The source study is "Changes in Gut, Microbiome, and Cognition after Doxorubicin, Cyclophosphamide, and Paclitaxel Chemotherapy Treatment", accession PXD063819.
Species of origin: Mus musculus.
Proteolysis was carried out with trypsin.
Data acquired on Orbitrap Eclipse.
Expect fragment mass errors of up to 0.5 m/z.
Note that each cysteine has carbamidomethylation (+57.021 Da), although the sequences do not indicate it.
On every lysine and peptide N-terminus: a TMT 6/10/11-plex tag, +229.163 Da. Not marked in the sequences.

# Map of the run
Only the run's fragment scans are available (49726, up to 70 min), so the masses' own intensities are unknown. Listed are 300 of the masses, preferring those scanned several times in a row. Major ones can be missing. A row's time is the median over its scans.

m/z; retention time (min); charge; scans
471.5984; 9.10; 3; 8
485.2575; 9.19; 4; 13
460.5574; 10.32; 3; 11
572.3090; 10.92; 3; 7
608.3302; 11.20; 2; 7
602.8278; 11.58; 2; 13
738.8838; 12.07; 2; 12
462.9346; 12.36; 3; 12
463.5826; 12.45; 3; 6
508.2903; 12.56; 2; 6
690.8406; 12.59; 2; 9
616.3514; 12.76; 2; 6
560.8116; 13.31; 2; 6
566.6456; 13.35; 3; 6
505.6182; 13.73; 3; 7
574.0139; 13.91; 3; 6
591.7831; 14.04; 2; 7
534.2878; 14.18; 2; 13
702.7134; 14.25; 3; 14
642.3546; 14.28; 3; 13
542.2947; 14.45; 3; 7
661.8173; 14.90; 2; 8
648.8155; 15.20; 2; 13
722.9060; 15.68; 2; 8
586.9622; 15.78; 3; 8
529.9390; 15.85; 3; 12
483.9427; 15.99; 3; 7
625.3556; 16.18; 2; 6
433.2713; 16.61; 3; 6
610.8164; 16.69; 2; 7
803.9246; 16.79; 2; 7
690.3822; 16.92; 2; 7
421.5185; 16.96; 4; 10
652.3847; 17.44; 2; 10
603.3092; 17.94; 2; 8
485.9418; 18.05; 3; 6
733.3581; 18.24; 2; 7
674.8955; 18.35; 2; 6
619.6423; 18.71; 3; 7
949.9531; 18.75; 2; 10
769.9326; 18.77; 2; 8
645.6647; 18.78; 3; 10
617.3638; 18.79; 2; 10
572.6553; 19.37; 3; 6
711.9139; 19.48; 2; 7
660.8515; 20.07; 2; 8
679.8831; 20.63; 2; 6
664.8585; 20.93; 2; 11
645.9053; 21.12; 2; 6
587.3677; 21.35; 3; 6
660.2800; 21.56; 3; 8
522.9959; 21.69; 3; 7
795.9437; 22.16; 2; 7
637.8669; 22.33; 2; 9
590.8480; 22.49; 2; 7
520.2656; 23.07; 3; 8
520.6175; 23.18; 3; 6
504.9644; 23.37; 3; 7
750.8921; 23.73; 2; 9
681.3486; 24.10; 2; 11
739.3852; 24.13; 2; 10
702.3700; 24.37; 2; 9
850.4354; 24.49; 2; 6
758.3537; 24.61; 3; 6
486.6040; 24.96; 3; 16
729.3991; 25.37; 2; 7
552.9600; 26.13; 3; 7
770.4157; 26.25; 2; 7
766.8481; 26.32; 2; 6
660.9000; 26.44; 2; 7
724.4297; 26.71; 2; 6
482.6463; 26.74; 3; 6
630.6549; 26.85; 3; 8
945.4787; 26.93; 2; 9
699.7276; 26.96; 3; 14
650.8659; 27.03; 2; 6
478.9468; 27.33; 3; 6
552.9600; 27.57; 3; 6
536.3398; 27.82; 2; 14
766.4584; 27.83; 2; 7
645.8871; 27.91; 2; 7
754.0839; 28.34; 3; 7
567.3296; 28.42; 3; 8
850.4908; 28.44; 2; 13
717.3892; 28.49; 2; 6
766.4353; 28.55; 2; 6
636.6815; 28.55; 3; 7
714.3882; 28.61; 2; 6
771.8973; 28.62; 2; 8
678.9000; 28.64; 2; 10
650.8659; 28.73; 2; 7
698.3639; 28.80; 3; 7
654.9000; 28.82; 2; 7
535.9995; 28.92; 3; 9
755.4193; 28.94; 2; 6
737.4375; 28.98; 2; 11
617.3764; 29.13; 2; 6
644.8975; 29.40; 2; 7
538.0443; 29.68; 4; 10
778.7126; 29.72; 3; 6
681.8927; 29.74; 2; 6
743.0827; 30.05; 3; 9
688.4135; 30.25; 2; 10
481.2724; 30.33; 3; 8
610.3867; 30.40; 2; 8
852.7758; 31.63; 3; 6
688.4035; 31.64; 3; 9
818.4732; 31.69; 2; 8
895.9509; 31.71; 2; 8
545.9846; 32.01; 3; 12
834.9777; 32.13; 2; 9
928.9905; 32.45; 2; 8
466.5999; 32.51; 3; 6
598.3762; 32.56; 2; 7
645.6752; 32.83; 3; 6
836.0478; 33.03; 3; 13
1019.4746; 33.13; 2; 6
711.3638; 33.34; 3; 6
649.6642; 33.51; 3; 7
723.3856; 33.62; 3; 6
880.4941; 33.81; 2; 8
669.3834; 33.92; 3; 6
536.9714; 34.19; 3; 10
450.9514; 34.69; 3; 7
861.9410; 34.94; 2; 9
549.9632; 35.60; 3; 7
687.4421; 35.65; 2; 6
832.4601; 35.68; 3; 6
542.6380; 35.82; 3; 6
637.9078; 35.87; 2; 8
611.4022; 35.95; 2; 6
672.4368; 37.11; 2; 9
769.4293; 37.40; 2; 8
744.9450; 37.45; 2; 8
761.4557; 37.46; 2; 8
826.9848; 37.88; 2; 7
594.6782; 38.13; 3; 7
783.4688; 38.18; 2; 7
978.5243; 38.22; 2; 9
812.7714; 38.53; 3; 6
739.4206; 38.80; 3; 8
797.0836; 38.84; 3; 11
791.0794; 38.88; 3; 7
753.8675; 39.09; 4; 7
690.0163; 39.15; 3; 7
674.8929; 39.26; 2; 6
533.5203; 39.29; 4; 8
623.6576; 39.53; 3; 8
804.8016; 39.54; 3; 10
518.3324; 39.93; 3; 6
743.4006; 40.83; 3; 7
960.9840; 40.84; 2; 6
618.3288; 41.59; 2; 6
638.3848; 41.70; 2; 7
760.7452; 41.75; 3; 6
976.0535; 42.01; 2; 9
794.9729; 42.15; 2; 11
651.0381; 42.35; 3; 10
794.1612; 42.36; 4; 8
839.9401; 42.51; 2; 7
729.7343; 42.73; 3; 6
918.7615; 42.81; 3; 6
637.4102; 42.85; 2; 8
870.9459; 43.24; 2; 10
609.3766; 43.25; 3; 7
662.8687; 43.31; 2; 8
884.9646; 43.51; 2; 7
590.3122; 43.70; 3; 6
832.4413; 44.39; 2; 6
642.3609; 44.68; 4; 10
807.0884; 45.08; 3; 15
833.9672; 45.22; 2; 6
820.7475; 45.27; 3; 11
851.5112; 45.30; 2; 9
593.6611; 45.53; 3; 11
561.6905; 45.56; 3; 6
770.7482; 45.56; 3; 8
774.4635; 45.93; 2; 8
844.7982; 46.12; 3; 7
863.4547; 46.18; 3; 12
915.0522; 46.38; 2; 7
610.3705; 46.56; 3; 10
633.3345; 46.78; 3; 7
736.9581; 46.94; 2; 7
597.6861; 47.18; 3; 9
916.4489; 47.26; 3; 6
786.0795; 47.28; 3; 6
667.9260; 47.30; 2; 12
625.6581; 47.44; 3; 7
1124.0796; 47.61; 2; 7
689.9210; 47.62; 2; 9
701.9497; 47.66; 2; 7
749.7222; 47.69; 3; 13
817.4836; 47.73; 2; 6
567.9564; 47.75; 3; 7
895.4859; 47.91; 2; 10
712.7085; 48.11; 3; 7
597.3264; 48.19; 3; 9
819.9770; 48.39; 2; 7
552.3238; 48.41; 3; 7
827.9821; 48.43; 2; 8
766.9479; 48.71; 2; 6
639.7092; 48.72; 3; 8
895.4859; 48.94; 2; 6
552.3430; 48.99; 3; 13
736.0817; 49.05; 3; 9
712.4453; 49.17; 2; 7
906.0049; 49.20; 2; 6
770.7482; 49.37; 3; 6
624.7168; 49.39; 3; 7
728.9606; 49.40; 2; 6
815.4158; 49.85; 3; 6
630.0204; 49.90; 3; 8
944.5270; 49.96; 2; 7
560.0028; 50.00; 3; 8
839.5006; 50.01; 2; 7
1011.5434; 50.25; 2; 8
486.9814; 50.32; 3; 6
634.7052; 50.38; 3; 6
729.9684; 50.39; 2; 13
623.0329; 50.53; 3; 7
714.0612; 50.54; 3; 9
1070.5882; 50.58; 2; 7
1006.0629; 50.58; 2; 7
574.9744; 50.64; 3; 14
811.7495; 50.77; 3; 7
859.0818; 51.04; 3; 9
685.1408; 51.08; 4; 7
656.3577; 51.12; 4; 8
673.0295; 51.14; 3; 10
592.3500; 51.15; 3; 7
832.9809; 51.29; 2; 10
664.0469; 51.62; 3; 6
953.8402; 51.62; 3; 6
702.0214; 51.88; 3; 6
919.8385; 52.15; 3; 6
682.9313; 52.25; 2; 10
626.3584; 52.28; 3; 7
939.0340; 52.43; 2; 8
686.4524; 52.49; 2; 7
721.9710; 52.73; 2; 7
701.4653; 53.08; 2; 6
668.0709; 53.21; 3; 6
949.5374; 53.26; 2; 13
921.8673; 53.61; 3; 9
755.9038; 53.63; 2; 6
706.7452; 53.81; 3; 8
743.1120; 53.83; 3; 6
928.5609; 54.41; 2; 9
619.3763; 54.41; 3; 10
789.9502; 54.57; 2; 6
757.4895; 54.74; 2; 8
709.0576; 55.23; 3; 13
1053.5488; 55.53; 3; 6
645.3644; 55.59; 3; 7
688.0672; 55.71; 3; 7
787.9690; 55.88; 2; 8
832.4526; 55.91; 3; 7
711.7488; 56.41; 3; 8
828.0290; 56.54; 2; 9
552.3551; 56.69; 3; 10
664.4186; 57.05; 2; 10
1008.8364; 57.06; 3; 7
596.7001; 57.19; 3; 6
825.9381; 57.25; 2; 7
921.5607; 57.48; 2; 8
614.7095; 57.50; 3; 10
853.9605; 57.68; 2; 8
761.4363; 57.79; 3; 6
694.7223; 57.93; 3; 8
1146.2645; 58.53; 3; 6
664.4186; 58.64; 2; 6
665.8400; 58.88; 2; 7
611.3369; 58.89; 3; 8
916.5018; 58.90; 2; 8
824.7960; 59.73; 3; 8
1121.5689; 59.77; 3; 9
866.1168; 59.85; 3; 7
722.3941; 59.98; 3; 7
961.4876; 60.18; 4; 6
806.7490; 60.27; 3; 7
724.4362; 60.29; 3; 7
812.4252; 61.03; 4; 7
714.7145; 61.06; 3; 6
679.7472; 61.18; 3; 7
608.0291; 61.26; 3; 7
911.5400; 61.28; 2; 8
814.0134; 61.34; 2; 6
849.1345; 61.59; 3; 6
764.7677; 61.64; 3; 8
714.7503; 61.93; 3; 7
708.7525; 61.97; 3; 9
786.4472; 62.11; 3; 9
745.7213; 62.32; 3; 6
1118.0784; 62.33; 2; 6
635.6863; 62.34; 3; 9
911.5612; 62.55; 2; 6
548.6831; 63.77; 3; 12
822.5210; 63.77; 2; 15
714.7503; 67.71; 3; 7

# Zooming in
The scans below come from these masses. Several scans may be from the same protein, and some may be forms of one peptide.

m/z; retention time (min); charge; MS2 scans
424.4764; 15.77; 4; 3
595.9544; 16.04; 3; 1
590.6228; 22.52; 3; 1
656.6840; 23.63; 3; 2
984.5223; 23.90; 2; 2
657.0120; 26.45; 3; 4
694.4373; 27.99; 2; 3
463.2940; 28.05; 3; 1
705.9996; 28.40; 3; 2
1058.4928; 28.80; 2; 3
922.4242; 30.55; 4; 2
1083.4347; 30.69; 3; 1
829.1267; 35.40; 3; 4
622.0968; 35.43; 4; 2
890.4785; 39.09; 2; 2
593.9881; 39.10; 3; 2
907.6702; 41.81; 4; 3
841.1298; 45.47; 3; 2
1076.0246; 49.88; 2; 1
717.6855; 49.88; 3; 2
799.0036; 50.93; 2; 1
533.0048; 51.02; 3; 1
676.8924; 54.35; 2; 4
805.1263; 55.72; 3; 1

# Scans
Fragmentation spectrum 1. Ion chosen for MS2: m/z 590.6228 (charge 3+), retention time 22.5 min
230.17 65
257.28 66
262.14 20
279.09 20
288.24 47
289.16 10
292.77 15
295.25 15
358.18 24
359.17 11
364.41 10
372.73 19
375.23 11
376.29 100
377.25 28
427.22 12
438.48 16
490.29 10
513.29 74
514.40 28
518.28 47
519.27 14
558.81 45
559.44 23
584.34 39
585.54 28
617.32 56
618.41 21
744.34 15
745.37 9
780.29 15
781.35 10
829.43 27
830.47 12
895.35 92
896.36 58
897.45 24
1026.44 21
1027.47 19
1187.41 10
Ion assignments:
m/z 376.29: y1 +K
m/z 513.29: y2 +H
m/z 257.28: y2^2
m/z 584.34: y3 +A
m/z 744.34: y4 +C
m/z 372.73: y4^2
m/z 438.48: y5^2 +M
m/z 358.18: b1 +Q
m/z 518.28: b2 +C
m/z 617.32: b3 +V
m/z 780.29: b4 +Y
m/z 895.35: b5 +D
m/z 1026.44: b6 +M
m/z 490.29: a2
m/z 292.77: y3^2 or y5^3
m/z 377.25: y1 isotope
m/z 514.40: y2 isotope
m/z 519.27: b2 isotope
m/z 618.41: b3 isotope
m/z 745.37: y4 isotope
m/z 896.36: b5 isotope
Possible sequences:
- QCVYDMCAHK, 99%

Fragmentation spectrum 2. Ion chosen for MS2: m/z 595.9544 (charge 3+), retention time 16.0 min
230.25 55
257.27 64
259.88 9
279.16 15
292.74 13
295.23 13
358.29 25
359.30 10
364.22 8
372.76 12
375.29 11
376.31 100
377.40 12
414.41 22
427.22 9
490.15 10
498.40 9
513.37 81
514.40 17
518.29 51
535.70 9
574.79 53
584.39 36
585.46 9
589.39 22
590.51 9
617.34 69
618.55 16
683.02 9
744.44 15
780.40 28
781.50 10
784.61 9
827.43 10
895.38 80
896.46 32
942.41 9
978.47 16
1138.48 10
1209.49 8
Relative to scan 1, this peptide measures about 15.99 Da heavier. The peaks in common include scan 1's b4, b5, y1, y2, y2^2, y3, y4 and y4^2.
Ion assignments:
m/z 376.31: y1 +K
m/z 513.37: y2 +H
m/z 257.27: y2^2
m/z 584.39: y3 +A
m/z 292.74: y3^2
m/z 744.44: y4 +C
m/z 372.76: y4^2
m/z 358.29: b1 +Q
m/z 518.29: b2 +C
m/z 259.88: b2^2
m/z 617.34: b3 +V
m/z 780.40: b4 +Y
m/z 895.38: b5 +D
m/z 589.39: a3
m/z 377.40: y1 isotope
m/z 514.40: y2 isotope
m/z 781.50: b4 isotope
m/z 896.46: b5 isotope
Possible sequences:
- QCVYDM[Oxidation]CAHK, 99%

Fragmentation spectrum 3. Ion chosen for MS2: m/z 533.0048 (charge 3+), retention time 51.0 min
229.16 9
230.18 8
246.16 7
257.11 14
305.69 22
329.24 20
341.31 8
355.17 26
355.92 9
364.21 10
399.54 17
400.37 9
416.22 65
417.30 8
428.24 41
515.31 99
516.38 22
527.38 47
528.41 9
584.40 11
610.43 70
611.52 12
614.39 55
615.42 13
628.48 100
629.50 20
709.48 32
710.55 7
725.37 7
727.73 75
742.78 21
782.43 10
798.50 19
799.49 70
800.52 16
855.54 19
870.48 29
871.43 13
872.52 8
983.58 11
Ion assignments:
m/z 246.16: y2 +AR
m/z 416.22: y4 +GL
m/z 515.31: y5 +V
m/z 614.39: y6 +V
m/z 799.49: y8 +GQ
m/z 870.48: y9 +A
m/z 329.24: b1 +V
m/z 527.38: b3 +VV
m/z 628.48: b4 +T
m/z 364.21: b5^2 +V
m/z 798.50: b6 +A
m/z 855.54: b7 +G
m/z 983.58: b8 +Q
m/z 229.16: y2-17
m/z 341.31: y3-18
m/z 725.37: y7-17
m/z 782.43: y8-17
m/z 610.43: b4-18
m/z 709.48: b5-18
m/z 428.24: b7^2 or b2
m/z 417.30: y4 isotope
m/z 516.38: y5 isotope
m/z 528.41: b3 isotope
m/z 611.52: b4-18 isotope
m/z 615.42: y6 isotope
m/z 629.50: b4 isotope
m/z 710.55: b5-18 isotope
m/z 800.52: y8 isotope
m/z 871.43: y9 isotope
Possible sequences:
- VVVTVAGQVVGLAR, 99%

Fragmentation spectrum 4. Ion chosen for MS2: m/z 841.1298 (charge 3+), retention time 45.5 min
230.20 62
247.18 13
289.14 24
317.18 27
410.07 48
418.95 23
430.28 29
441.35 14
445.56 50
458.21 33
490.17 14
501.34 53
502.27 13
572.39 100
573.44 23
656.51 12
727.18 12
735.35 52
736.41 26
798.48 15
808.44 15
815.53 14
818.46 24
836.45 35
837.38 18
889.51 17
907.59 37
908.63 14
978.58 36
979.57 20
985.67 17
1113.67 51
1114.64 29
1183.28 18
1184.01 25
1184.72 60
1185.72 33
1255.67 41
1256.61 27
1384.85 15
Ion assignments:
m/z 458.21: y3 +PWR
m/z 815.53: y4 +K
m/z 985.67: y6 +AV
m/z 1113.67: y8 +GA
m/z 1184.72: y9 +A
m/z 1255.67: y10 +A
m/z 317.18: b1 +S
m/z 430.28: b2 +L
m/z 501.34: b3 +A
m/z 572.39: b4 +A
m/z 735.35: b5 +Y
m/z 836.45: b6 +T
m/z 907.59: b7 +A
m/z 978.58: b8 +A
m/z 798.48: y4-17
m/z 818.46: b6-18
m/z 889.51: b7-18
m/z 289.14: a1
m/z 808.44: a6 or y13^2
m/z 502.27: b3 isotope
m/z 573.44: b4 isotope
m/z 736.41: b5 isotope
m/z 837.38: b6 isotope
m/z 908.63: b7 isotope
m/z 979.57: b8 isotope
m/z 1114.64: y8 isotope
m/z 1185.72: y9 isotope
m/z 1256.61: y10 isotope
Possible sequences:
- SLAAYTAACQAAGAAVKPWR, 99%

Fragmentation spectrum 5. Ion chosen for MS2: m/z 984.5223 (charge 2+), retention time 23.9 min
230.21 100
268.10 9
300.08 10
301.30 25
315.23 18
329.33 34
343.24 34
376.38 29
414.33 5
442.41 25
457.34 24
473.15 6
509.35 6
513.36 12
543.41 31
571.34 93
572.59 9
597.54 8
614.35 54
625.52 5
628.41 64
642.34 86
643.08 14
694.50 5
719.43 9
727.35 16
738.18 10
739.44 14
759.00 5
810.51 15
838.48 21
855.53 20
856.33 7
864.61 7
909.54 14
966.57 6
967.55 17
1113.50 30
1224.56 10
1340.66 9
Ion assignments:
m/z 376.38: y1 +K
m/z 719.43: y4 +NND
m/z 1113.50: y7 +PCH
m/z 1340.66: y9 +VQ
m/z 329.33: b1 +V
m/z 442.41: b2 +L
m/z 513.36: b3 +A
m/z 628.41: b4 +D
m/z 727.35: b5 +V
m/z 855.53: b6 +Q
m/z 625.52: b9^2 +PCH
m/z 739.44: b11^2 +NN
m/z 473.15: y2-18
m/z 1224.56: y8-17
m/z 301.30: a1
m/z 414.33: a2
m/z 838.48: b6-17 or y5-18
Possible sequences:
- VLADVQPCHNNDK, 99%

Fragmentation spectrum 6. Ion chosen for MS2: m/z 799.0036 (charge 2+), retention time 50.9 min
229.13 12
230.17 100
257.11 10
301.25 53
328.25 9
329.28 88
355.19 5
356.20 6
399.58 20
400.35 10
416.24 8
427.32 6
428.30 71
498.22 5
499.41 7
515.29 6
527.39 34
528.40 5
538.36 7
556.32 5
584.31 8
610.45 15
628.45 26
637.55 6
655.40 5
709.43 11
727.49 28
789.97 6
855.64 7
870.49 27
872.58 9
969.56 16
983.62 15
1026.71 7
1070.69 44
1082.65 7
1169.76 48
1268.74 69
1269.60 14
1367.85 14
The same neutral mass as scan 3, in a different charge state and at about the same time. Shared peaks include that scan's b1, b3, b4, b7, b8, y4, y5 and y9.
Ion assignments:
m/z 416.24: y4
m/z 515.29: y5 +V
m/z 870.49: y9
m/z 969.56: y10 +V
m/z 1070.69: y11 +T
m/z 1169.76: y12 +V
m/z 1268.74: y13 +V
m/z 329.28: b1 +V
m/z 428.30: b2 +V
m/z 527.39: b3 +V
m/z 628.45: b4 +T
m/z 727.49: b5 +V
m/z 855.64: b7 +AG
m/z 983.62: b8 +Q
m/z 1082.65: b9 +V
m/z 229.13: y2-17
m/z 498.22: y5-17
m/z 610.45: b4-18
m/z 709.43: b5-18
m/z 301.25: a1
m/z 499.41: a3
m/z 789.97: prec-18^2
m/z 528.40: b3 isotope
m/z 1269.60: y13 isotope
Possible sequences:
- VVVTVAGQVVGLAR, 99%

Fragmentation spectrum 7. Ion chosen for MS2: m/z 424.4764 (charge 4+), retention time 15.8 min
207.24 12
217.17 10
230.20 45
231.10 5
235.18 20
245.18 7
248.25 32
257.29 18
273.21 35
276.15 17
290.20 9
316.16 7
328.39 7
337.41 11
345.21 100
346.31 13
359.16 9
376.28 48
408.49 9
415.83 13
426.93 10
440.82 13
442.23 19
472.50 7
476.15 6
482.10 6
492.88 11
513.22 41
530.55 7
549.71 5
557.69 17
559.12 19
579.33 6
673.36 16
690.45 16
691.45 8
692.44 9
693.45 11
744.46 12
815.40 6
Ion assignments:
m/z 376.28: y1 +K
m/z 513.22: y2 +H
m/z 257.29: y2^2
m/z 673.36: y3 +C
m/z 337.41: y3^2
m/z 744.46: y4 +A
m/z 815.40: y5 +A
m/z 408.49: y5^2
m/z 482.10: y6^2 +F
m/z 530.55: y7^2 +P
m/z 559.12: y8^2 +G
m/z 345.21: b1 +D
m/z 442.23: b2 +P
m/z 579.33: b3 +H
m/z 290.20: b3^2
m/z 476.15: b7^2
m/z 440.82: b6^2 or b10^3
Possible sequences:
- DPHGPFAACHK, 99%

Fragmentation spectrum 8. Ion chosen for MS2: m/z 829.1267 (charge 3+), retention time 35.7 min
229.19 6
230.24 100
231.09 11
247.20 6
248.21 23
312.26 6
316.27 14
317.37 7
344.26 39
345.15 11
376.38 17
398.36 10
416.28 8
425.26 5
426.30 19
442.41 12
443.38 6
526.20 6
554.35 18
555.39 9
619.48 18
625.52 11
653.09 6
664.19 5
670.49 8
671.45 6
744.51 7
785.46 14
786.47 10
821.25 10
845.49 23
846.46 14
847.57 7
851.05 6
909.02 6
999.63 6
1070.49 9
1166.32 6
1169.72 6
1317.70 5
Ion assignments:
m/z 376.38: y1 +K
m/z 619.48: y3 +GW
m/z 845.49: y5 +PE
m/z 851.05: y12^2
m/z 344.26: b1 +N
m/z 670.49: b4 +PND
m/z 785.46: b5 +D
m/z 999.63: b7 +LT
m/z 1070.49: b8 +A
m/z 1169.72: b9 +V
m/z 821.25: b12^2 +GGK
m/z 316.27: a1
m/z 846.46: y5 isotope
Possible sequences:
- NPNDDLTAVGGKPEGWK, 99%

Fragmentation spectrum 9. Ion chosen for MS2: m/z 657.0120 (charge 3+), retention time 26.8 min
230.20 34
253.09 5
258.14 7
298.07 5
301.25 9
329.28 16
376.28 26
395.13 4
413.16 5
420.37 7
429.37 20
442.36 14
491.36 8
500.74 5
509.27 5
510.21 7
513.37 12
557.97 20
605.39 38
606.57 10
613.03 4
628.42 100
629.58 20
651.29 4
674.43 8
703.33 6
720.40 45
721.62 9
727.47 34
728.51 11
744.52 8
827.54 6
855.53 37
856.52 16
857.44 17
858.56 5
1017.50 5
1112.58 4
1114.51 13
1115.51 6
Ion assignments:
m/z 376.28: y1 +K
m/z 491.36: y2 +D
m/z 605.39: y3 +N
m/z 720.40: y4 +D
m/z 857.44: y5 +H
m/z 429.37: y5^2
m/z 1017.50: y6 +C
m/z 509.27: y6^2
m/z 1114.51: y7 +P
m/z 557.97: y7^2
m/z 329.28: b1 +V
m/z 442.36: b2 +L
m/z 513.37: b3 +A
m/z 628.42: b4 +D
m/z 727.47: b5 +V
m/z 855.53: b6 +Q
m/z 1112.58: b8 +PC
m/z 703.33: y4-17
m/z 301.25: a1
m/z 651.29: prec-18^3
m/z 606.57: y3 isotope
m/z 629.58: b4 isotope
m/z 728.51: b5 isotope
m/z 856.52: b6 isotope
m/z 858.56: y5 isotope
m/z 1115.51: y7 isotope
Possible sequences:
- VLADVQPCHDNDK, 99%

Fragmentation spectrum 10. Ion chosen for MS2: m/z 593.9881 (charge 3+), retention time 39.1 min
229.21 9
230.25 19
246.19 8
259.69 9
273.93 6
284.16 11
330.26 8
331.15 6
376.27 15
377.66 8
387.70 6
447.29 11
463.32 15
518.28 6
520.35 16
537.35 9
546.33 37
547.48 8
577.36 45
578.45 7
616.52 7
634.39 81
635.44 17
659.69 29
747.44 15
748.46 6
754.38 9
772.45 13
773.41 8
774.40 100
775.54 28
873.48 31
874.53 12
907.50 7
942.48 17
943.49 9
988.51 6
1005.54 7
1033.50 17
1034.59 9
Ion assignments:
m/z 376.27: y1 +K
m/z 463.32: y2 +S
m/z 520.35: y3 +G
m/z 577.36: y4 +G
m/z 634.39: y5 +G
m/z 907.50: y7 +CL
m/z 447.29: b2 +GC
m/z 546.33: b3 +V
m/z 330.26: b4^2 +L
m/z 774.40: b5 +D
m/z 387.70: b5^2
m/z 873.48: b6 +V
m/z 1033.50: b7 +C
m/z 659.69: b11^2
m/z 988.51: y8-18
m/z 518.28: a3
m/z 1005.54: a7
m/z 747.44: y6 or y12^2
m/z 547.48: b3 isotope
m/z 578.45: y4 isotope
m/z 635.44: y5 isotope
m/z 775.54: b5 isotope
m/z 874.53: b6 isotope
m/z 1034.59: b7 isotope
Possible sequences:
- GCVLDVCLGGGSK, 99%

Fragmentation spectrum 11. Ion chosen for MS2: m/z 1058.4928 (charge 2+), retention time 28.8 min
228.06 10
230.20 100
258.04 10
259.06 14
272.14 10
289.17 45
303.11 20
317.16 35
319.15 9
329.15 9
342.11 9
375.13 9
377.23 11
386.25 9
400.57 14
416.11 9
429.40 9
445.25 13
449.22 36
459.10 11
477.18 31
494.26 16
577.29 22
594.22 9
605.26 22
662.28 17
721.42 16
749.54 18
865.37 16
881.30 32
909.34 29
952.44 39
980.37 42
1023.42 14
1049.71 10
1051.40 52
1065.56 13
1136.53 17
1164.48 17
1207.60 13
Ion assignments:
m/z 377.23: y3 +TTR
m/z 594.22: y5 +GC
m/z 865.37: y8 +GLT
m/z 952.44: y9 +S
m/z 1065.56: y10 +L
m/z 1136.53: y11 +A
m/z 1207.60: y12 +A
m/z 317.16: b1 +S
m/z 477.18: b2 +C
m/z 605.26: b3 +Q
m/z 662.28: b4 +G
m/z 909.34: b6 +SC
m/z 980.37: b7 +A
m/z 1051.40: b8 +A
m/z 1164.48: b9 +L
m/z 258.04: y2-18
m/z 259.06: y2-17
m/z 459.10: b2-18
m/z 289.17: a1
m/z 449.22: a2
m/z 577.29: a3
m/z 881.30: a6
m/z 1023.42: a8
m/z 1049.71: prec-18^2
Possible sequences:
- SCQGSCAALSGLTGCTTR, 99%

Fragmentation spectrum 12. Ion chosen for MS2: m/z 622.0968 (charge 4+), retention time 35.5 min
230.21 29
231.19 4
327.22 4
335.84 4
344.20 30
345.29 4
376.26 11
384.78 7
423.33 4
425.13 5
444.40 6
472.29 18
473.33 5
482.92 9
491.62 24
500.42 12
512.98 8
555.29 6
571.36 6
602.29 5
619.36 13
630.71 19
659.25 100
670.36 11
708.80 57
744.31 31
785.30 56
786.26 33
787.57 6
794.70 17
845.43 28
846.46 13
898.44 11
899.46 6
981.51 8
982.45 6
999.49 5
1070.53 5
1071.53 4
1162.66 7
Same neutral mass as scan 8, in a different charge state and at about the same time. Recurring here: scan 8's b1, b4, b5, b7, b8, y1, y3 and y5.
Ion assignments:
m/z 376.26: y1 +K
m/z 619.36: y3 +GW
m/z 845.43: y5 +PE
m/z 630.71: y7^2 +GK
m/z 659.25: y8^2 +G
m/z 708.80: y9^2 +V
m/z 744.31: y10^2 +A
m/z 794.70: y11^2 +T
m/z 344.20: b1 +N
m/z 555.29: b3 +PN
m/z 670.36: b4 +D
m/z 785.30: b5 +D
m/z 898.44: b6 +L
m/z 999.49: b7 +T
m/z 500.42: b7^2
m/z 1070.53: b8 +A
m/z 602.29: y3-17
m/z 981.51: b7-18
m/z 786.26: b5 isotope
m/z 846.46: y5 isotope
Possible sequences:
- NPNDDLTAVGGKPEGWK, 99%

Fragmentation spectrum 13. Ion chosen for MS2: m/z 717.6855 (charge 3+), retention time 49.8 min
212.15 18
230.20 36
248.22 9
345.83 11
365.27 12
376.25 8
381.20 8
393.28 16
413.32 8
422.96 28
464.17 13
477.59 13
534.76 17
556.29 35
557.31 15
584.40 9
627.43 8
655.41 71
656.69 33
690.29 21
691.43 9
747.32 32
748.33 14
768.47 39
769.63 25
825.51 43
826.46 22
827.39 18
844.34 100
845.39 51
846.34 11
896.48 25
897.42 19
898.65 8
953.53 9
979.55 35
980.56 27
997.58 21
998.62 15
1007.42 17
Ion assignments:
m/z 464.17: y3 +CER
m/z 690.29: y5 +PE
m/z 345.83: y5^2
m/z 747.32: y6 +G
m/z 844.34: y7 +P
m/z 422.96: y7^2
m/z 1007.42: y8 +Y
m/z 393.28: b1 +Y
m/z 556.29: b2 +Y
m/z 655.41: b3 +V
m/z 768.47: b4 +L
m/z 825.51: b5 +G
m/z 413.32: b5^2
m/z 896.48: b6 +A
m/z 997.58: b7 +T
m/z 979.55: b7-18
m/z 365.27: a1
m/z 627.43: a3
m/z 557.31: b2 isotope
m/z 691.43: y5 isotope
m/z 748.33: y6 isotope
m/z 826.46: b5 isotope
m/z 845.39: y7 isotope
m/z 980.56: b7-18 isotope
m/z 998.62: b7 isotope
Possible sequences:
- YYVLGATFYPGPECER, 99%

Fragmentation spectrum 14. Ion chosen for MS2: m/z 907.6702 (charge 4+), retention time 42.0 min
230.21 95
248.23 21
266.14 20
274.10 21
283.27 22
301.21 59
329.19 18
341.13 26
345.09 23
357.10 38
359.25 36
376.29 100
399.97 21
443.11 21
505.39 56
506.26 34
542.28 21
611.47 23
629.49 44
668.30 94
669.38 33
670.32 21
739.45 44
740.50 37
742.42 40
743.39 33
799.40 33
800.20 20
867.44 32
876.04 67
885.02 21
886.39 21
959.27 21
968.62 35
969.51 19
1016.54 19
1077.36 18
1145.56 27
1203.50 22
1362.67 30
Ion assignments:
m/z 376.29: y1 +K
m/z 505.39: y2 +E
m/z 668.30: y3 +Y
m/z 739.45: y4 +A
m/z 867.44: y5 +Q
m/z 968.62: y6 +T
m/z 301.21: b1 +A
m/z 542.28: b4 +PGS
m/z 629.49: b5 +S
m/z 742.42: b6 +L
m/z 799.40: b7 +G
m/z 959.27: b8 +C
m/z 1016.54: b9 +G
m/z 1145.56: b10 +E
m/z 1362.67: b12 +GC
m/z 611.47: b5-18
m/z 669.38: y3 isotope
m/z 969.51: y6 isotope
Possible sequences:
- APGSSLGCGEGCGPQGCPVCLAEETQAYEK, 99%

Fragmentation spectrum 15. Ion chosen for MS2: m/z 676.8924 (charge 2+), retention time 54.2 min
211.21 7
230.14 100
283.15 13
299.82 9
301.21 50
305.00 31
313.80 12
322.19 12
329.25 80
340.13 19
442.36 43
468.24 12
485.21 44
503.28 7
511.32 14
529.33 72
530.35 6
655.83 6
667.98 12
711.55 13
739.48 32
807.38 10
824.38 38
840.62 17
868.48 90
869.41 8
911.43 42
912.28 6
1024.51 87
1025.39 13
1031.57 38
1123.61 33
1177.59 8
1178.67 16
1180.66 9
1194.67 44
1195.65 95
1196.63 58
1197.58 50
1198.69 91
Ion assignments:
m/z 322.19: y2 +FR
m/z 485.21: y3 +Y
m/z 824.38: y6 +PLE
m/z 911.43: y7 +S
m/z 1024.51: y8 +L
m/z 329.25: b1 +V
m/z 442.36: b2 +L
m/z 529.33: b3 +S
m/z 739.48: b5 +PL
m/z 868.48: b6 +E
m/z 1031.57: b7 +Y
m/z 1178.67: b8 +F
m/z 468.24: y3-17
m/z 807.38: y6-17
m/z 511.32: b3-18
m/z 301.21: a1
m/z 711.55: a5
m/z 667.98: prec-18^2
m/z 530.35: b3 isotope
m/z 869.41: b6 isotope
m/z 912.28: y7 isotope
m/z 1025.39: y8 isotope
Possible sequences:
- VLSPLEYFR, 99%

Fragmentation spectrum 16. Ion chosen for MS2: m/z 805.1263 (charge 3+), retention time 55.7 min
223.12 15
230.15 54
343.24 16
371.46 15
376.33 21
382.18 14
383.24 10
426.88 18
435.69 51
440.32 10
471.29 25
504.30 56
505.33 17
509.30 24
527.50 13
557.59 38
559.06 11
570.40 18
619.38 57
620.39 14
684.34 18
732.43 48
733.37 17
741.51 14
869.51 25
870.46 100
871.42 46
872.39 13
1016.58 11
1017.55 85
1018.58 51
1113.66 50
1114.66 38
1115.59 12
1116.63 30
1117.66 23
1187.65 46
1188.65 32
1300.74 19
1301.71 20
Ion assignments:
m/z 376.33: y1 +K
m/z 504.30: y2 +Q
m/z 619.38: y3 +D
m/z 732.43: y4 +L
m/z 869.51: y5 +H
m/z 1016.58: y6 +F
m/z 1113.66: y7 +P
m/z 557.59: y7^2
m/z 343.24: b1 +L
m/z 471.29: b2 +Q
m/z 570.40: b3 +V
m/z 684.34: b4 +N
m/z 741.51: b5 +G
m/z 371.46: b5^2
m/z 870.46: b6 +E
m/z 1017.55: b7 +F
m/z 1116.63: b8 +V
m/z 559.06: b8^2
m/z 1187.65: b9 +A
m/z 1300.74: b10 +L
m/z 435.69: b6^2 or y5^2
m/z 505.33: y2 isotope
m/z 620.39: y3 isotope
m/z 733.37: y4 isotope
m/z 871.42: b6 isotope
m/z 1018.58: b7 isotope
m/z 1114.66: y7 isotope
m/z 1117.66: b8 isotope
m/z 1188.65: b9 isotope
Possible sequences:
- LQVNGEFVALPFHLDQK, 99%

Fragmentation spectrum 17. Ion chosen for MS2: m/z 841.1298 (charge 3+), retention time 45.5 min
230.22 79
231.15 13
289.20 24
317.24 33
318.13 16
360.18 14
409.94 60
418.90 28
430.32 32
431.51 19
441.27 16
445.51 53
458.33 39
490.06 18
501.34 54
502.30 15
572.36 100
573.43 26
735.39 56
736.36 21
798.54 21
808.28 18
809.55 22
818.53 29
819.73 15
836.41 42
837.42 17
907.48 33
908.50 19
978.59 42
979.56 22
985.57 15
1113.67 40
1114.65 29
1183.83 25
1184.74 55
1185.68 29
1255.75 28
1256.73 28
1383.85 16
Same precursor as scan 4 and at about the same time. Shared peaks include that scan's b6, b7, b8, y3, y6, y8, y9 and y10.
Ion assignments:
m/z 458.33: y3 +PWR
m/z 985.57: y6 +AVK
m/z 1113.67: y8 +GA
m/z 1184.74: y9 +A
m/z 1255.75: y10 +A
m/z 1383.85: y11 +Q
m/z 808.28: y13^2 +AC
m/z 317.24: b1 +S
m/z 430.32: b2 +L
m/z 501.34: b3 +A
m/z 572.36: b4 +A
m/z 735.39: b5 +Y
m/z 836.41: b6 +T
m/z 418.90: b6^2
m/z 907.48: b7 +A
m/z 978.59: b8 +A
m/z 441.27: y3-17
m/z 798.54: y4-17
m/z 818.53: b6-18
m/z 289.20: a1
m/z 502.30: b3 isotope
m/z 573.43: b4 isotope
m/z 736.36: b5 isotope
m/z 819.73: b6-18 isotope
m/z 837.42: b6 isotope
m/z 908.50: b7 isotope
m/z 979.56: b8 isotope
m/z 1114.65: y8 isotope
m/z 1185.68: y9 isotope
m/z 1256.73: y10 isotope
Possible sequences:
- SLAAYTAACQAAGAAVKPWR, 99%

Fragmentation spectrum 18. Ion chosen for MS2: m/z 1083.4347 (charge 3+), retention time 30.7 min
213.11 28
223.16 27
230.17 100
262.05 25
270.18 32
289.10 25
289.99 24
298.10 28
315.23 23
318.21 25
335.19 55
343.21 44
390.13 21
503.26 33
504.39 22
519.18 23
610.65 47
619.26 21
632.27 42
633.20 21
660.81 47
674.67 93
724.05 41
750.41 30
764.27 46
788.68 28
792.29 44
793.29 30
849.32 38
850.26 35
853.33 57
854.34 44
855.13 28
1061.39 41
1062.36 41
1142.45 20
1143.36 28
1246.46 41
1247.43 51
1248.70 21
Ion assignments:
m/z 335.19: y2 +CR
m/z 853.33: y6
m/z 1142.45: y8 +CE
m/z 343.21: b1 +L
m/z 503.26: b2 +C
m/z 632.27: b3 +E
m/z 792.29: b4 +C
m/z 849.32: b5 +G
m/z 1061.39: b7 +PD
m/z 1246.46: b9 +GQ
m/z 1247.43: b20^2
m/z 315.23: a1
m/z 1143.36: y19-17^2 or y19-18^2
m/z 633.20: b3 isotope
Possible sequences:
- LCECGPDGQVTCQEGADCEPYEECR, 90%

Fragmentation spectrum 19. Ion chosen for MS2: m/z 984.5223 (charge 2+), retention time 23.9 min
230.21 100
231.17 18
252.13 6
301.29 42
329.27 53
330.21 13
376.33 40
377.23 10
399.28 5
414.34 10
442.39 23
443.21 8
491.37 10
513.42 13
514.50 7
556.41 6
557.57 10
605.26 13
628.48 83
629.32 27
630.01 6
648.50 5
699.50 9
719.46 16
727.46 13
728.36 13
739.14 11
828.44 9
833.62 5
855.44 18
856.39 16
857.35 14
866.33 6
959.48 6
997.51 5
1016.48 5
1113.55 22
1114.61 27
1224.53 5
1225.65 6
Same precursor as scan 5 and at about the same time. The peaks in common include that scan's b2, b3, b4, b5, b6, y1, y4 and y7.
Ion assignments:
m/z 376.33: y1 +K
m/z 491.37: y2 +D
m/z 605.26: y3 +N
m/z 719.46: y4 +N
m/z 1016.48: y6 +CH
m/z 1113.55: y7 +P
m/z 557.57: y7^2
m/z 728.36: y10^2 +DVQ
m/z 329.27: b1 +V
m/z 442.39: b2 +L
m/z 513.42: b3 +A
m/z 628.48: b4 +D
m/z 727.46: b5 +V
m/z 855.44: b6 +Q
m/z 1224.53: y8-17
m/z 301.29: a1
m/z 414.34: a2
m/z 699.50: a5
m/z 377.23: y1 isotope
m/z 443.21: b2 isotope
m/z 629.32: b4 isotope
Possible sequences:
- VLADVQPCHNNDK, 99%

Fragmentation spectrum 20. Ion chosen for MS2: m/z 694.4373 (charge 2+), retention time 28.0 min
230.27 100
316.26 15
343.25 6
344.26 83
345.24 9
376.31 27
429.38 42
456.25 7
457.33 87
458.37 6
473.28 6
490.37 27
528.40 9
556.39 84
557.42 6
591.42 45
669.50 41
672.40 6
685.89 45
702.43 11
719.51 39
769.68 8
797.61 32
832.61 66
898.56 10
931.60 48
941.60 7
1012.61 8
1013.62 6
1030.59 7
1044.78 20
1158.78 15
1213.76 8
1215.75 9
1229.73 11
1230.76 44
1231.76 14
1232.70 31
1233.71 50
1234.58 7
Ion assignments:
m/z 376.31: y1 +K
m/z 490.37: y2 +N
m/z 591.42: y3 +T
m/z 719.51: y4 +Q
m/z 832.61: y5 +L
m/z 931.60: y6 +V
m/z 1044.78: y7 +I
m/z 344.26: b1 +N
m/z 457.33: b2 +I
m/z 556.39: b3 +V
m/z 669.50: b4 +L
m/z 797.61: b5 +Q
m/z 898.56: b6 +T
m/z 1012.61: b7 +N
m/z 473.28: y2-17
m/z 702.43: y4-17
m/z 316.26: a1
m/z 429.38: a2
m/z 528.40: a3
m/z 685.89: prec-18^2
m/z 458.37: b2 isotope
m/z 557.42: b3 isotope
m/z 1013.62: b7 isotope
Possible sequences:
- NIVLQTNK, 99%

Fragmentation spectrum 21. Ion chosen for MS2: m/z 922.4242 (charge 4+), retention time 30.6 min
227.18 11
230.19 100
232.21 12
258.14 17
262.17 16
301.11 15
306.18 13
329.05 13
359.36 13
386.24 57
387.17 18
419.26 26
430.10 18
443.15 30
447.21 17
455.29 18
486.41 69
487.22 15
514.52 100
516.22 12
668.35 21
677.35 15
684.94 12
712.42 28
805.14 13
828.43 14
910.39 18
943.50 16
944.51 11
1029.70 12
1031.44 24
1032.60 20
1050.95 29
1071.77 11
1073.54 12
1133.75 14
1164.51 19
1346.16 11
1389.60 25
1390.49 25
Ion assignments:
m/z 419.26: y3 +PFR
m/z 1031.44: y8
m/z 516.22: y8^2
m/z 1389.60: y11 +PCT
m/z 1050.95: y15^2
m/z 1164.51: y17^2 +PE
m/z 386.24: b2 +VG
m/z 443.15: b3 +G
m/z 306.18: b5^2 +AP
m/z 668.35: b6 +G
m/z 828.43: b7 +C
m/z 943.50: b8 +D
m/z 387.17: b2 isotope
m/z 944.51: b8 isotope
m/z 1032.60: y8 isotope
m/z 1390.49: y11 isotope
Possible sequences:
- VGGAPGCDQCEPEPCPKPCTPEEQEPFR, 99%

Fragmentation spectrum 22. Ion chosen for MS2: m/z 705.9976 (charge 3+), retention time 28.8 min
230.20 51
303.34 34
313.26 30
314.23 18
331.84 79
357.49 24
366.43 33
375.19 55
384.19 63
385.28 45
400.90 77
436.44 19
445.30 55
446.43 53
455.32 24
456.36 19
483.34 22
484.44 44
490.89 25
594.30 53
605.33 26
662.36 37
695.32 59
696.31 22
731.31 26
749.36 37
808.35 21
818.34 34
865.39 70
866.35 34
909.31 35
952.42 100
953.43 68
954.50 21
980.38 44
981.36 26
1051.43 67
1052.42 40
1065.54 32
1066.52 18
The same neutral mass as scan 11, at another charge and at about the same time. Shared peaks include scan 11's b4, b6, b7, b8, y5, y8, y9 and y10.
Ion assignments:
m/z 594.30: y5
m/z 695.32: y6 +T
m/z 808.35: y7 +L
m/z 865.39: y8 +G
m/z 952.42: y9 +S
m/z 1065.54: y10 +L
m/z 605.33: b3 +SCQ
m/z 662.36: b4 +G
m/z 749.36: b5 +S
m/z 909.31: b6 +C
m/z 455.32: b6^2
m/z 980.38: b7 +A
m/z 490.89: b7^2
m/z 1051.43: b8 +A
m/z 731.31: b5-18
m/z 696.31: y6 isotope
m/z 866.35: y8 isotope
m/z 953.43: y9 isotope
m/z 981.36: b7 isotope
m/z 1052.42: b8 isotope
m/z 1066.52: y10 isotope
Possible sequences:
- SCQGSCAALSGLTGCTTR, 99%

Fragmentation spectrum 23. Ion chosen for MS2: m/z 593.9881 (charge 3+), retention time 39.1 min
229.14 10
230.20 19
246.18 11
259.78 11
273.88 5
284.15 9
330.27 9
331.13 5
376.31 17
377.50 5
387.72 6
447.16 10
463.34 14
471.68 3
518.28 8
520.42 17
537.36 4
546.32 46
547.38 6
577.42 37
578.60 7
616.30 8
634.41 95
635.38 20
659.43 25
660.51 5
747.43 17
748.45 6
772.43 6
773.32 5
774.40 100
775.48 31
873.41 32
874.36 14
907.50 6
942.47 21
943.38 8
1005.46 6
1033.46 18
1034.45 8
The same precursor as scan 10 and at about the same time. The peaks in common include that scan's b6, b7, y1, y2, y3, y4, y5 and y7.
Ion assignments:
m/z 376.31: y1 +K
m/z 463.34: y2 +S
m/z 520.42: y3 +G
m/z 577.42: y4 +G
m/z 634.41: y5 +G
m/z 907.50: y7 +CL
m/z 447.16: b2 +GC
m/z 546.32: b3 +V
m/z 659.43: b4 +L
m/z 330.27: b4^2
m/z 774.40: b5 +D
m/z 387.72: b5^2
m/z 873.41: b6 +V
m/z 1033.46: b7 +C
m/z 616.30: y5-18
m/z 518.28: a3
m/z 747.43: y6 or y12^2
m/z 377.50: y1 isotope
m/z 547.38: b3 isotope
m/z 578.60: y4 isotope
m/z 635.38: y5 isotope
m/z 660.51: b4 isotope
m/z 775.48: b5 isotope
m/z 874.36: b6 isotope
m/z 1034.45: b7 isotope
Possible sequences:
- GCVLDVCLGGGSK, 99%

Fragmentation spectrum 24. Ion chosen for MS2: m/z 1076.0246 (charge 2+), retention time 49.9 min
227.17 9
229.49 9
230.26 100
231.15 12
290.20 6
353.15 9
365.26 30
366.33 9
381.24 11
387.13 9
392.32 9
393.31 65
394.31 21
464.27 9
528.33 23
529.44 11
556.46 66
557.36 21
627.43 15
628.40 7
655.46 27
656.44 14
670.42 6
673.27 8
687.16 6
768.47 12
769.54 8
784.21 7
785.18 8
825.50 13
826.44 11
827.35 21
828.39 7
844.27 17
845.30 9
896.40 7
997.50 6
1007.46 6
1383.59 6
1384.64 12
The same neutral mass as scan 13, in a different charge state and at about the same time. Recurring here: that scan's b2, b3, b4, b5, b6, b7, y3 and y8.
Ion assignments:
m/z 464.27: y3 +CER
m/z 1007.46: y8
m/z 1383.59: y12
m/z 393.31: b1 +Y
m/z 556.46: b2 +Y
m/z 655.46: b3 +V
m/z 768.47: b4 +L
m/z 825.50: b5 +G
m/z 896.40: b6 +A
m/z 997.50: b7 +T
m/z 673.27: y5-17
m/z 827.35: y7-17
m/z 365.26: a1
m/z 528.33: a2
m/z 627.43: a3
m/z 394.31: b1 isotope
m/z 557.36: b2 isotope
m/z 656.44: b3 isotope
m/z 828.39: y7-17 isotope
Possible sequences:
- YYVLGATFYPGPECER, 99%

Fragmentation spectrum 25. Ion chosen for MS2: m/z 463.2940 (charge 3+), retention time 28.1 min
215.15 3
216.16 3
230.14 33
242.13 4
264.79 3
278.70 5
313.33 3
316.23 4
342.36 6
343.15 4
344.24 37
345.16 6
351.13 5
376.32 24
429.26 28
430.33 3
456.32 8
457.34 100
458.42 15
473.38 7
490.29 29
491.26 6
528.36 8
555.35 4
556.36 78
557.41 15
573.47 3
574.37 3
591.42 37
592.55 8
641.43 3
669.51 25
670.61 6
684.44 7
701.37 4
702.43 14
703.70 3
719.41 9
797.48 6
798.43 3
Same neutral mass as scan 20, in a different charge state and at about the same time. Shared peaks include that scan's b2, b3, b4, b5, y1, y2, y3 and y4.
Ion assignments:
m/z 376.32: y1 +K
m/z 490.29: y2 +N
m/z 591.42: y3 +T
m/z 719.41: y4 +Q
m/z 344.24: b1 +N
m/z 457.34: b2 +I
m/z 556.36: b3 +V
m/z 669.51: b4 +L
m/z 797.48: b5 +Q
m/z 573.47: y3-18
m/z 574.37: y3-17
m/z 702.43: y4-17
m/z 316.23: a1
m/z 429.26: a2
m/z 528.36: a3
m/z 458.42: b2 isotope
m/z 491.26: y2 isotope
m/z 557.41: b3 isotope
m/z 592.55: y3 isotope
m/z 670.61: b4 isotope
m/z 798.43: b5 isotope
Possible sequences:
- NIVLQTNK, 99%

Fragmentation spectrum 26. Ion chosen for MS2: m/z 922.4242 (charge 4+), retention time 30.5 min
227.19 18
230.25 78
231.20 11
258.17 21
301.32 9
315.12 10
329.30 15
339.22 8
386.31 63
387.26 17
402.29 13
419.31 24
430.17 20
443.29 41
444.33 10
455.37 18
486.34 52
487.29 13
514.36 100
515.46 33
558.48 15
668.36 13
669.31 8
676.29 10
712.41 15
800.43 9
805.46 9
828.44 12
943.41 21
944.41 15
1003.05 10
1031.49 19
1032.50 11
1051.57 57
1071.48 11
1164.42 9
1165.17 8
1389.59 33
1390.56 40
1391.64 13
Same precursor as scan 21 and at about the same time. The peaks in common include scan 21's b3, b6, b7, b8, y3, y8, y11 and y17^2.
Ion assignments:
m/z 419.31: y3 +PFR
m/z 676.29: y5 +QE
m/z 805.46: y6 +E
m/z 1031.49: y8 +PE
m/z 1389.59: y11 +PCT
m/z 1164.42: y17^2
m/z 329.30: b1 +V
m/z 386.31: b2 +G
m/z 443.29: b3 +G
m/z 514.36: b4 +A
m/z 668.36: b6 +PG
m/z 828.44: b7 +C
m/z 943.41: b8 +D
m/z 1071.48: b9 +Q
m/z 402.29: y3-17
m/z 301.32: a1
m/z 486.34: a4
m/z 800.43: a7
m/z 387.26: b2 isotope
m/z 444.33: b3 isotope
m/z 515.46: b4 isotope
m/z 944.41: b8 isotope
m/z 1032.50: y8 isotope
Possible sequences:
- VGGAPGCDQCEPEPCPKPCTPEEQEPFR, 99%

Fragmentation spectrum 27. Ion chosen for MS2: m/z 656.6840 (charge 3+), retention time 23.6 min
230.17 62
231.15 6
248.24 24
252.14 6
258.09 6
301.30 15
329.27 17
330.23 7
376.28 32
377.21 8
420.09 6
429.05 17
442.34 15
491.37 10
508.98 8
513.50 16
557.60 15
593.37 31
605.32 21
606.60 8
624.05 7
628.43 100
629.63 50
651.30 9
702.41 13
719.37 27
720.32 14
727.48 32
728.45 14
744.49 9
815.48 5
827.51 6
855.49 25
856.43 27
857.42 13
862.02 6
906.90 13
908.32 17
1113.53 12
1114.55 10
Same neutral mass as scan 5, at another charge and at about the same time. The peaks in common include that scan's b2, b3, b4, b5, b6, y1, y4 and y7.
Ion assignments:
m/z 376.28: y1 +K
m/z 491.37: y2 +D
m/z 605.32: y3 +N
m/z 719.37: y4 +N
m/z 856.43: y5 +H
m/z 508.98: y6^2 +C
m/z 1113.53: y7 +P
m/z 557.60: y7^2
m/z 329.27: b1 +V
m/z 442.34: b2 +L
m/z 513.50: b3 +A
m/z 628.43: b4 +D
m/z 727.48: b5 +V
m/z 855.49: b6 +Q
m/z 702.41: y4-17
m/z 301.30: a1
m/z 827.51: a6
m/z 377.21: y1 isotope
m/z 720.32: y4 isotope
m/z 857.42: y5 isotope
m/z 1114.55: y7 isotope
Possible sequences:
- VLADVQPCHNNDK, 99%

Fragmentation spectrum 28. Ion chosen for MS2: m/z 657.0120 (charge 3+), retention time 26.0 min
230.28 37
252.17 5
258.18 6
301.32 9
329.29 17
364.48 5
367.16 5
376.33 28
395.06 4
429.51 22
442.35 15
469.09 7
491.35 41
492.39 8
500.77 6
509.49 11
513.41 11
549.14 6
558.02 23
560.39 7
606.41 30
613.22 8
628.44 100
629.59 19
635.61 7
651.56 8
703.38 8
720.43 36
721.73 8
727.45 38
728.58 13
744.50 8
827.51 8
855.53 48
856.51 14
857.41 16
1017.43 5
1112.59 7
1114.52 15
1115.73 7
Same precursor as scan 9. The peaks in common include scan 9's y2, y4, y5, y5^2, y6, y6^2, y7 and y7^2.
Ion assignments:
m/z 376.33: y1 +K
m/z 491.35: y2 +D
m/z 720.43: y4 +DN
m/z 857.41: y5 +H
m/z 429.51: y5^2
m/z 1017.43: y6 +C
m/z 509.49: y6^2
m/z 1114.52: y7 +P
m/z 558.02: y7^2
m/z 329.29: b1 +V
m/z 442.35: b2 +L
m/z 513.41: b3 +A
m/z 628.44: b4 +D
m/z 727.45: b5 +V
m/z 855.53: b6 +Q
m/z 1112.59: b8 +PC
m/z 703.38: y4-17
m/z 301.32: a1
m/z 492.39: y2 isotope
m/z 629.59: b4 isotope
m/z 728.58: b5 isotope
m/z 856.51: b6 isotope
Possible sequences:
- VLADVQPCHDNDK, 98%

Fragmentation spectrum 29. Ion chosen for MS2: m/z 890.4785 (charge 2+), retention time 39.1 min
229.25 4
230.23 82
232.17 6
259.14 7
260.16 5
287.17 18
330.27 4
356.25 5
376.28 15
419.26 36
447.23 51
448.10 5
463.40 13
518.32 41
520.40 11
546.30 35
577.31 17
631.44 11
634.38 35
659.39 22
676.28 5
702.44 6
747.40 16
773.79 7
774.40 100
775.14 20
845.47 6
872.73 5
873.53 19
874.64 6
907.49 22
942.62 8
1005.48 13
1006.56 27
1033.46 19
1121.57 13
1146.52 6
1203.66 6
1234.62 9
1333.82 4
The same neutral mass as scan 10, in a different charge state and at about the same time. Shared peaks include that scan's b6, b7, y1, y2, y3, y4, y5 and y7.
Ion assignments:
m/z 376.28: y1 +K
m/z 463.40: y2 +S
m/z 520.40: y3 +G
m/z 577.31: y4 +G
m/z 634.38: y5 +G
m/z 907.49: y7 +CL
m/z 1006.56: y8 +V
m/z 1121.57: y9 +D
m/z 1234.62: y10 +L
m/z 1333.82: y11 +V
m/z 287.17: b1 +G
m/z 447.23: b2 +C
m/z 546.30: b3 +V
m/z 659.39: b4 +L
m/z 774.40: b5 +D
m/z 873.53: b6 +V
m/z 1033.46: b7 +C
m/z 1146.52: b8 +L
m/z 1203.66: b9 +G
m/z 259.14: a1
m/z 419.26: a2
m/z 518.32: a3
m/z 631.44: a4
m/z 845.47: a6
m/z 1005.48: a7
m/z 747.40: y6 or y12^2
m/z 448.10: b2 isotope
m/z 874.64: b6 isotope
Possible sequences:
- GCVLDVCLGGGSK, 99%

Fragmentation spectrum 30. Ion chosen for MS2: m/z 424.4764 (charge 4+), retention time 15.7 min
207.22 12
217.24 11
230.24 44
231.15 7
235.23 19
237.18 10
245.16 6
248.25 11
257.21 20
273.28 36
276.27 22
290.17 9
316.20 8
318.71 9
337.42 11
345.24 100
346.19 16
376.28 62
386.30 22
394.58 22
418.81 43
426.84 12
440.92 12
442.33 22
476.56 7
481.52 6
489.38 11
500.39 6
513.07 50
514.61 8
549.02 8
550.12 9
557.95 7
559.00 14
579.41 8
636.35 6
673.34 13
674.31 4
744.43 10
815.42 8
The same precursor as scan 7 and at about the same time. The peaks in common include scan 7's b7^2, y1, y2^2, y3, y3^2, y4, y5 and y8^2.
Ion assignments:
m/z 376.28: y1 +K
m/z 257.21: y2^2 +H
m/z 673.34: y3 +C
m/z 337.42: y3^2
m/z 744.43: y4 +A
m/z 815.42: y5 +A
m/z 559.00: y8^2 +GPF
m/z 418.81: y9^3 +H
m/z 345.24: b1 +D
m/z 442.33: b2 +P
m/z 579.41: b3 +H
m/z 290.17: b3^2
m/z 636.35: b4 +G
m/z 318.71: b4^2
m/z 440.92: b6^2 +PF
m/z 476.56: b7^2 +A
m/z 674.31: y3 isotope
Possible sequences:
- DPHGPFAACHK, 99%

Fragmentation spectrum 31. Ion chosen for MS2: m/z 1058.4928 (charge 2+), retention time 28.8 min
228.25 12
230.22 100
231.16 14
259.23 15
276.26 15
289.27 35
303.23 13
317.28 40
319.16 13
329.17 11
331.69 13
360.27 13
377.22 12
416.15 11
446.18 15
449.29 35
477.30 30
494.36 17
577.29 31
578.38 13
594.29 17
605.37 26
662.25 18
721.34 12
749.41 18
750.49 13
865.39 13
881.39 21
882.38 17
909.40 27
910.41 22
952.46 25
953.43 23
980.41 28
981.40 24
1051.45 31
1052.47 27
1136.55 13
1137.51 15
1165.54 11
Same precursor as scan 11 and at about the same time. The peaks in common include that scan's b4, b6, b7, b8, y3, y5, y8 and y11.
Ion assignments:
m/z 276.26: y2 +TR
m/z 377.22: y3 +T
m/z 594.29: y5 +GC
m/z 865.39: y8 +GLT
m/z 1136.55: y11 +ALS
m/z 317.28: b1 +S
m/z 477.30: b2 +C
m/z 605.37: b3 +Q
m/z 662.25: b4 +G
m/z 749.41: b5 +S
m/z 909.40: b6 +C
m/z 980.41: b7 +A
m/z 1051.45: b8 +A
m/z 259.23: y2-17
m/z 360.27: y3-17
m/z 289.27: a1
m/z 449.29: a2
m/z 577.29: a3
m/z 721.34: a5
m/z 881.39: a6
m/z 952.46: y9 or a7
Possible sequences:
- SCQGSCAALSGLTGCTTR, 99%

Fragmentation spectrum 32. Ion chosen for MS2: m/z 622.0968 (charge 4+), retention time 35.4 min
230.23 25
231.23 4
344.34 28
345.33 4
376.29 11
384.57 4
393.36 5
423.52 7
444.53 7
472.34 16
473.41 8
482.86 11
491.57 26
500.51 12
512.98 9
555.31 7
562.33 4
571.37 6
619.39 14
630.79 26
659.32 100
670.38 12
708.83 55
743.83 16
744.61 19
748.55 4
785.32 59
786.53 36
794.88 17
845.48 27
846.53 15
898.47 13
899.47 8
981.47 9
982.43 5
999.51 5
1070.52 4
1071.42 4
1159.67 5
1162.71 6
Same precursor as scan 12 and at about the same time. Recurring here: that scan's b8, y1, y3, y5, y8^2, y9^2, y10^2 and y11^2.
Ion assignments:
m/z 376.29: y1 +K
m/z 562.33: y2 +W
m/z 619.39: y3 +G
m/z 748.55: y4 +E
m/z 845.48: y5 +P
m/z 659.32: y8^2 +GGK
m/z 708.83: y9^2 +V
m/z 743.83: y10^2 +A
m/z 794.88: y11^2 +T
m/z 344.34: b1 +N
m/z 555.31: b3 +PN
m/z 670.38: b4 +D
m/z 785.32: b5 +D
m/z 898.47: b6 +L
m/z 999.51: b7 +T
m/z 500.51: b7^2
m/z 1070.52: b8 +A
m/z 981.47: b7-18
m/z 846.53: y5 isotope
m/z 899.47: b6 isotope
Possible sequences:
- NPNDDLTAVGGKPEGWK, 99%

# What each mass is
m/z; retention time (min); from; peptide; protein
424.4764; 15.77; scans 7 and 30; DPHGPFAACHK; Fcgbp
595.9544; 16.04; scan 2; QCVYDM[Oxidation]CAHK; Fcgbp
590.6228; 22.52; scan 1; QCVYDMCAHK; Fcgbp
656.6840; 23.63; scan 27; VLADVQPCHNNDK; Fcgbp
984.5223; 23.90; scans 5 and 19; VLADVQPCHNNDK; Fcgbp
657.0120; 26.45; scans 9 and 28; VLADVQPCHDNDK; Fcgbp (or a close relative)
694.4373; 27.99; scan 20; NIVLQTNK; Fcgbp
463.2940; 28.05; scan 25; NIVLQTNK; Fcgbp
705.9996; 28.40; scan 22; SCQGSCAALSGLTGCTTR; Fcgbp
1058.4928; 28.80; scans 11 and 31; SCQGSCAALSGLTGCTTR; Fcgbp
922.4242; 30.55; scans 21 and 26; VGGAPGCDQCEPEPCPKPCTPEEQEPFR; Fcgbp
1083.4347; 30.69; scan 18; LCECGPDGQVTCQEGADCEPYEECR; Fcgbp
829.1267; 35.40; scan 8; NPNDDLTAVGGKPEGWK; Fcgbp
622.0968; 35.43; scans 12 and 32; NPNDDLTAVGGKPEGWK; Fcgbp
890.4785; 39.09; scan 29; GCVLDVCLGGGSK; Fcgbp
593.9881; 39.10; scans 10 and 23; GCVLDVCLGGGSK; Fcgbp
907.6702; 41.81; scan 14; APGSSLGCGEGCGPQGCPVCLAEETQAYEK; Fcgbp
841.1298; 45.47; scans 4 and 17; SLAAYTAACQAAGAAVKPWR; Fcgbp
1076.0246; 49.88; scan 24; YYVLGATFYPGPECER; Fcgbp
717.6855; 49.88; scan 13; YYVLGATFYPGPECER; Fcgbp
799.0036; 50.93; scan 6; VVVTVAGQVVGLAR; Fcgbp
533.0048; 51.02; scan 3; VVVTVAGQVVGLAR; Fcgbp
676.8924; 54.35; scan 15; VLSPLEYFR; Fcgbp
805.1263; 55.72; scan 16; LQVNGEFVALPFHLDQK; Fcgbp

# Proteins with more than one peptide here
- Scans 1, 2, 3, 4, 5, 6, 7, 8, 9, 10, 11, 12, 13, 14, 15, 16, 17, 18, 19, 20, 21, 22, 23, 24, 25, 26, 27, 28, 29, 30, 31 and 32: 16 peptides of Mucin-2 (Fcgbp, E9Q9C6). These scans cover residues 1484-1496, 1731-1747, 1797-1841, 1978-2018, 2088-2101, 2129-2136, 2195-2224, 2233-2262, 2271-2290, 2311-2328 and 2455-2467 of its 2583 residues. 1 of the peptides could also come from a close relative.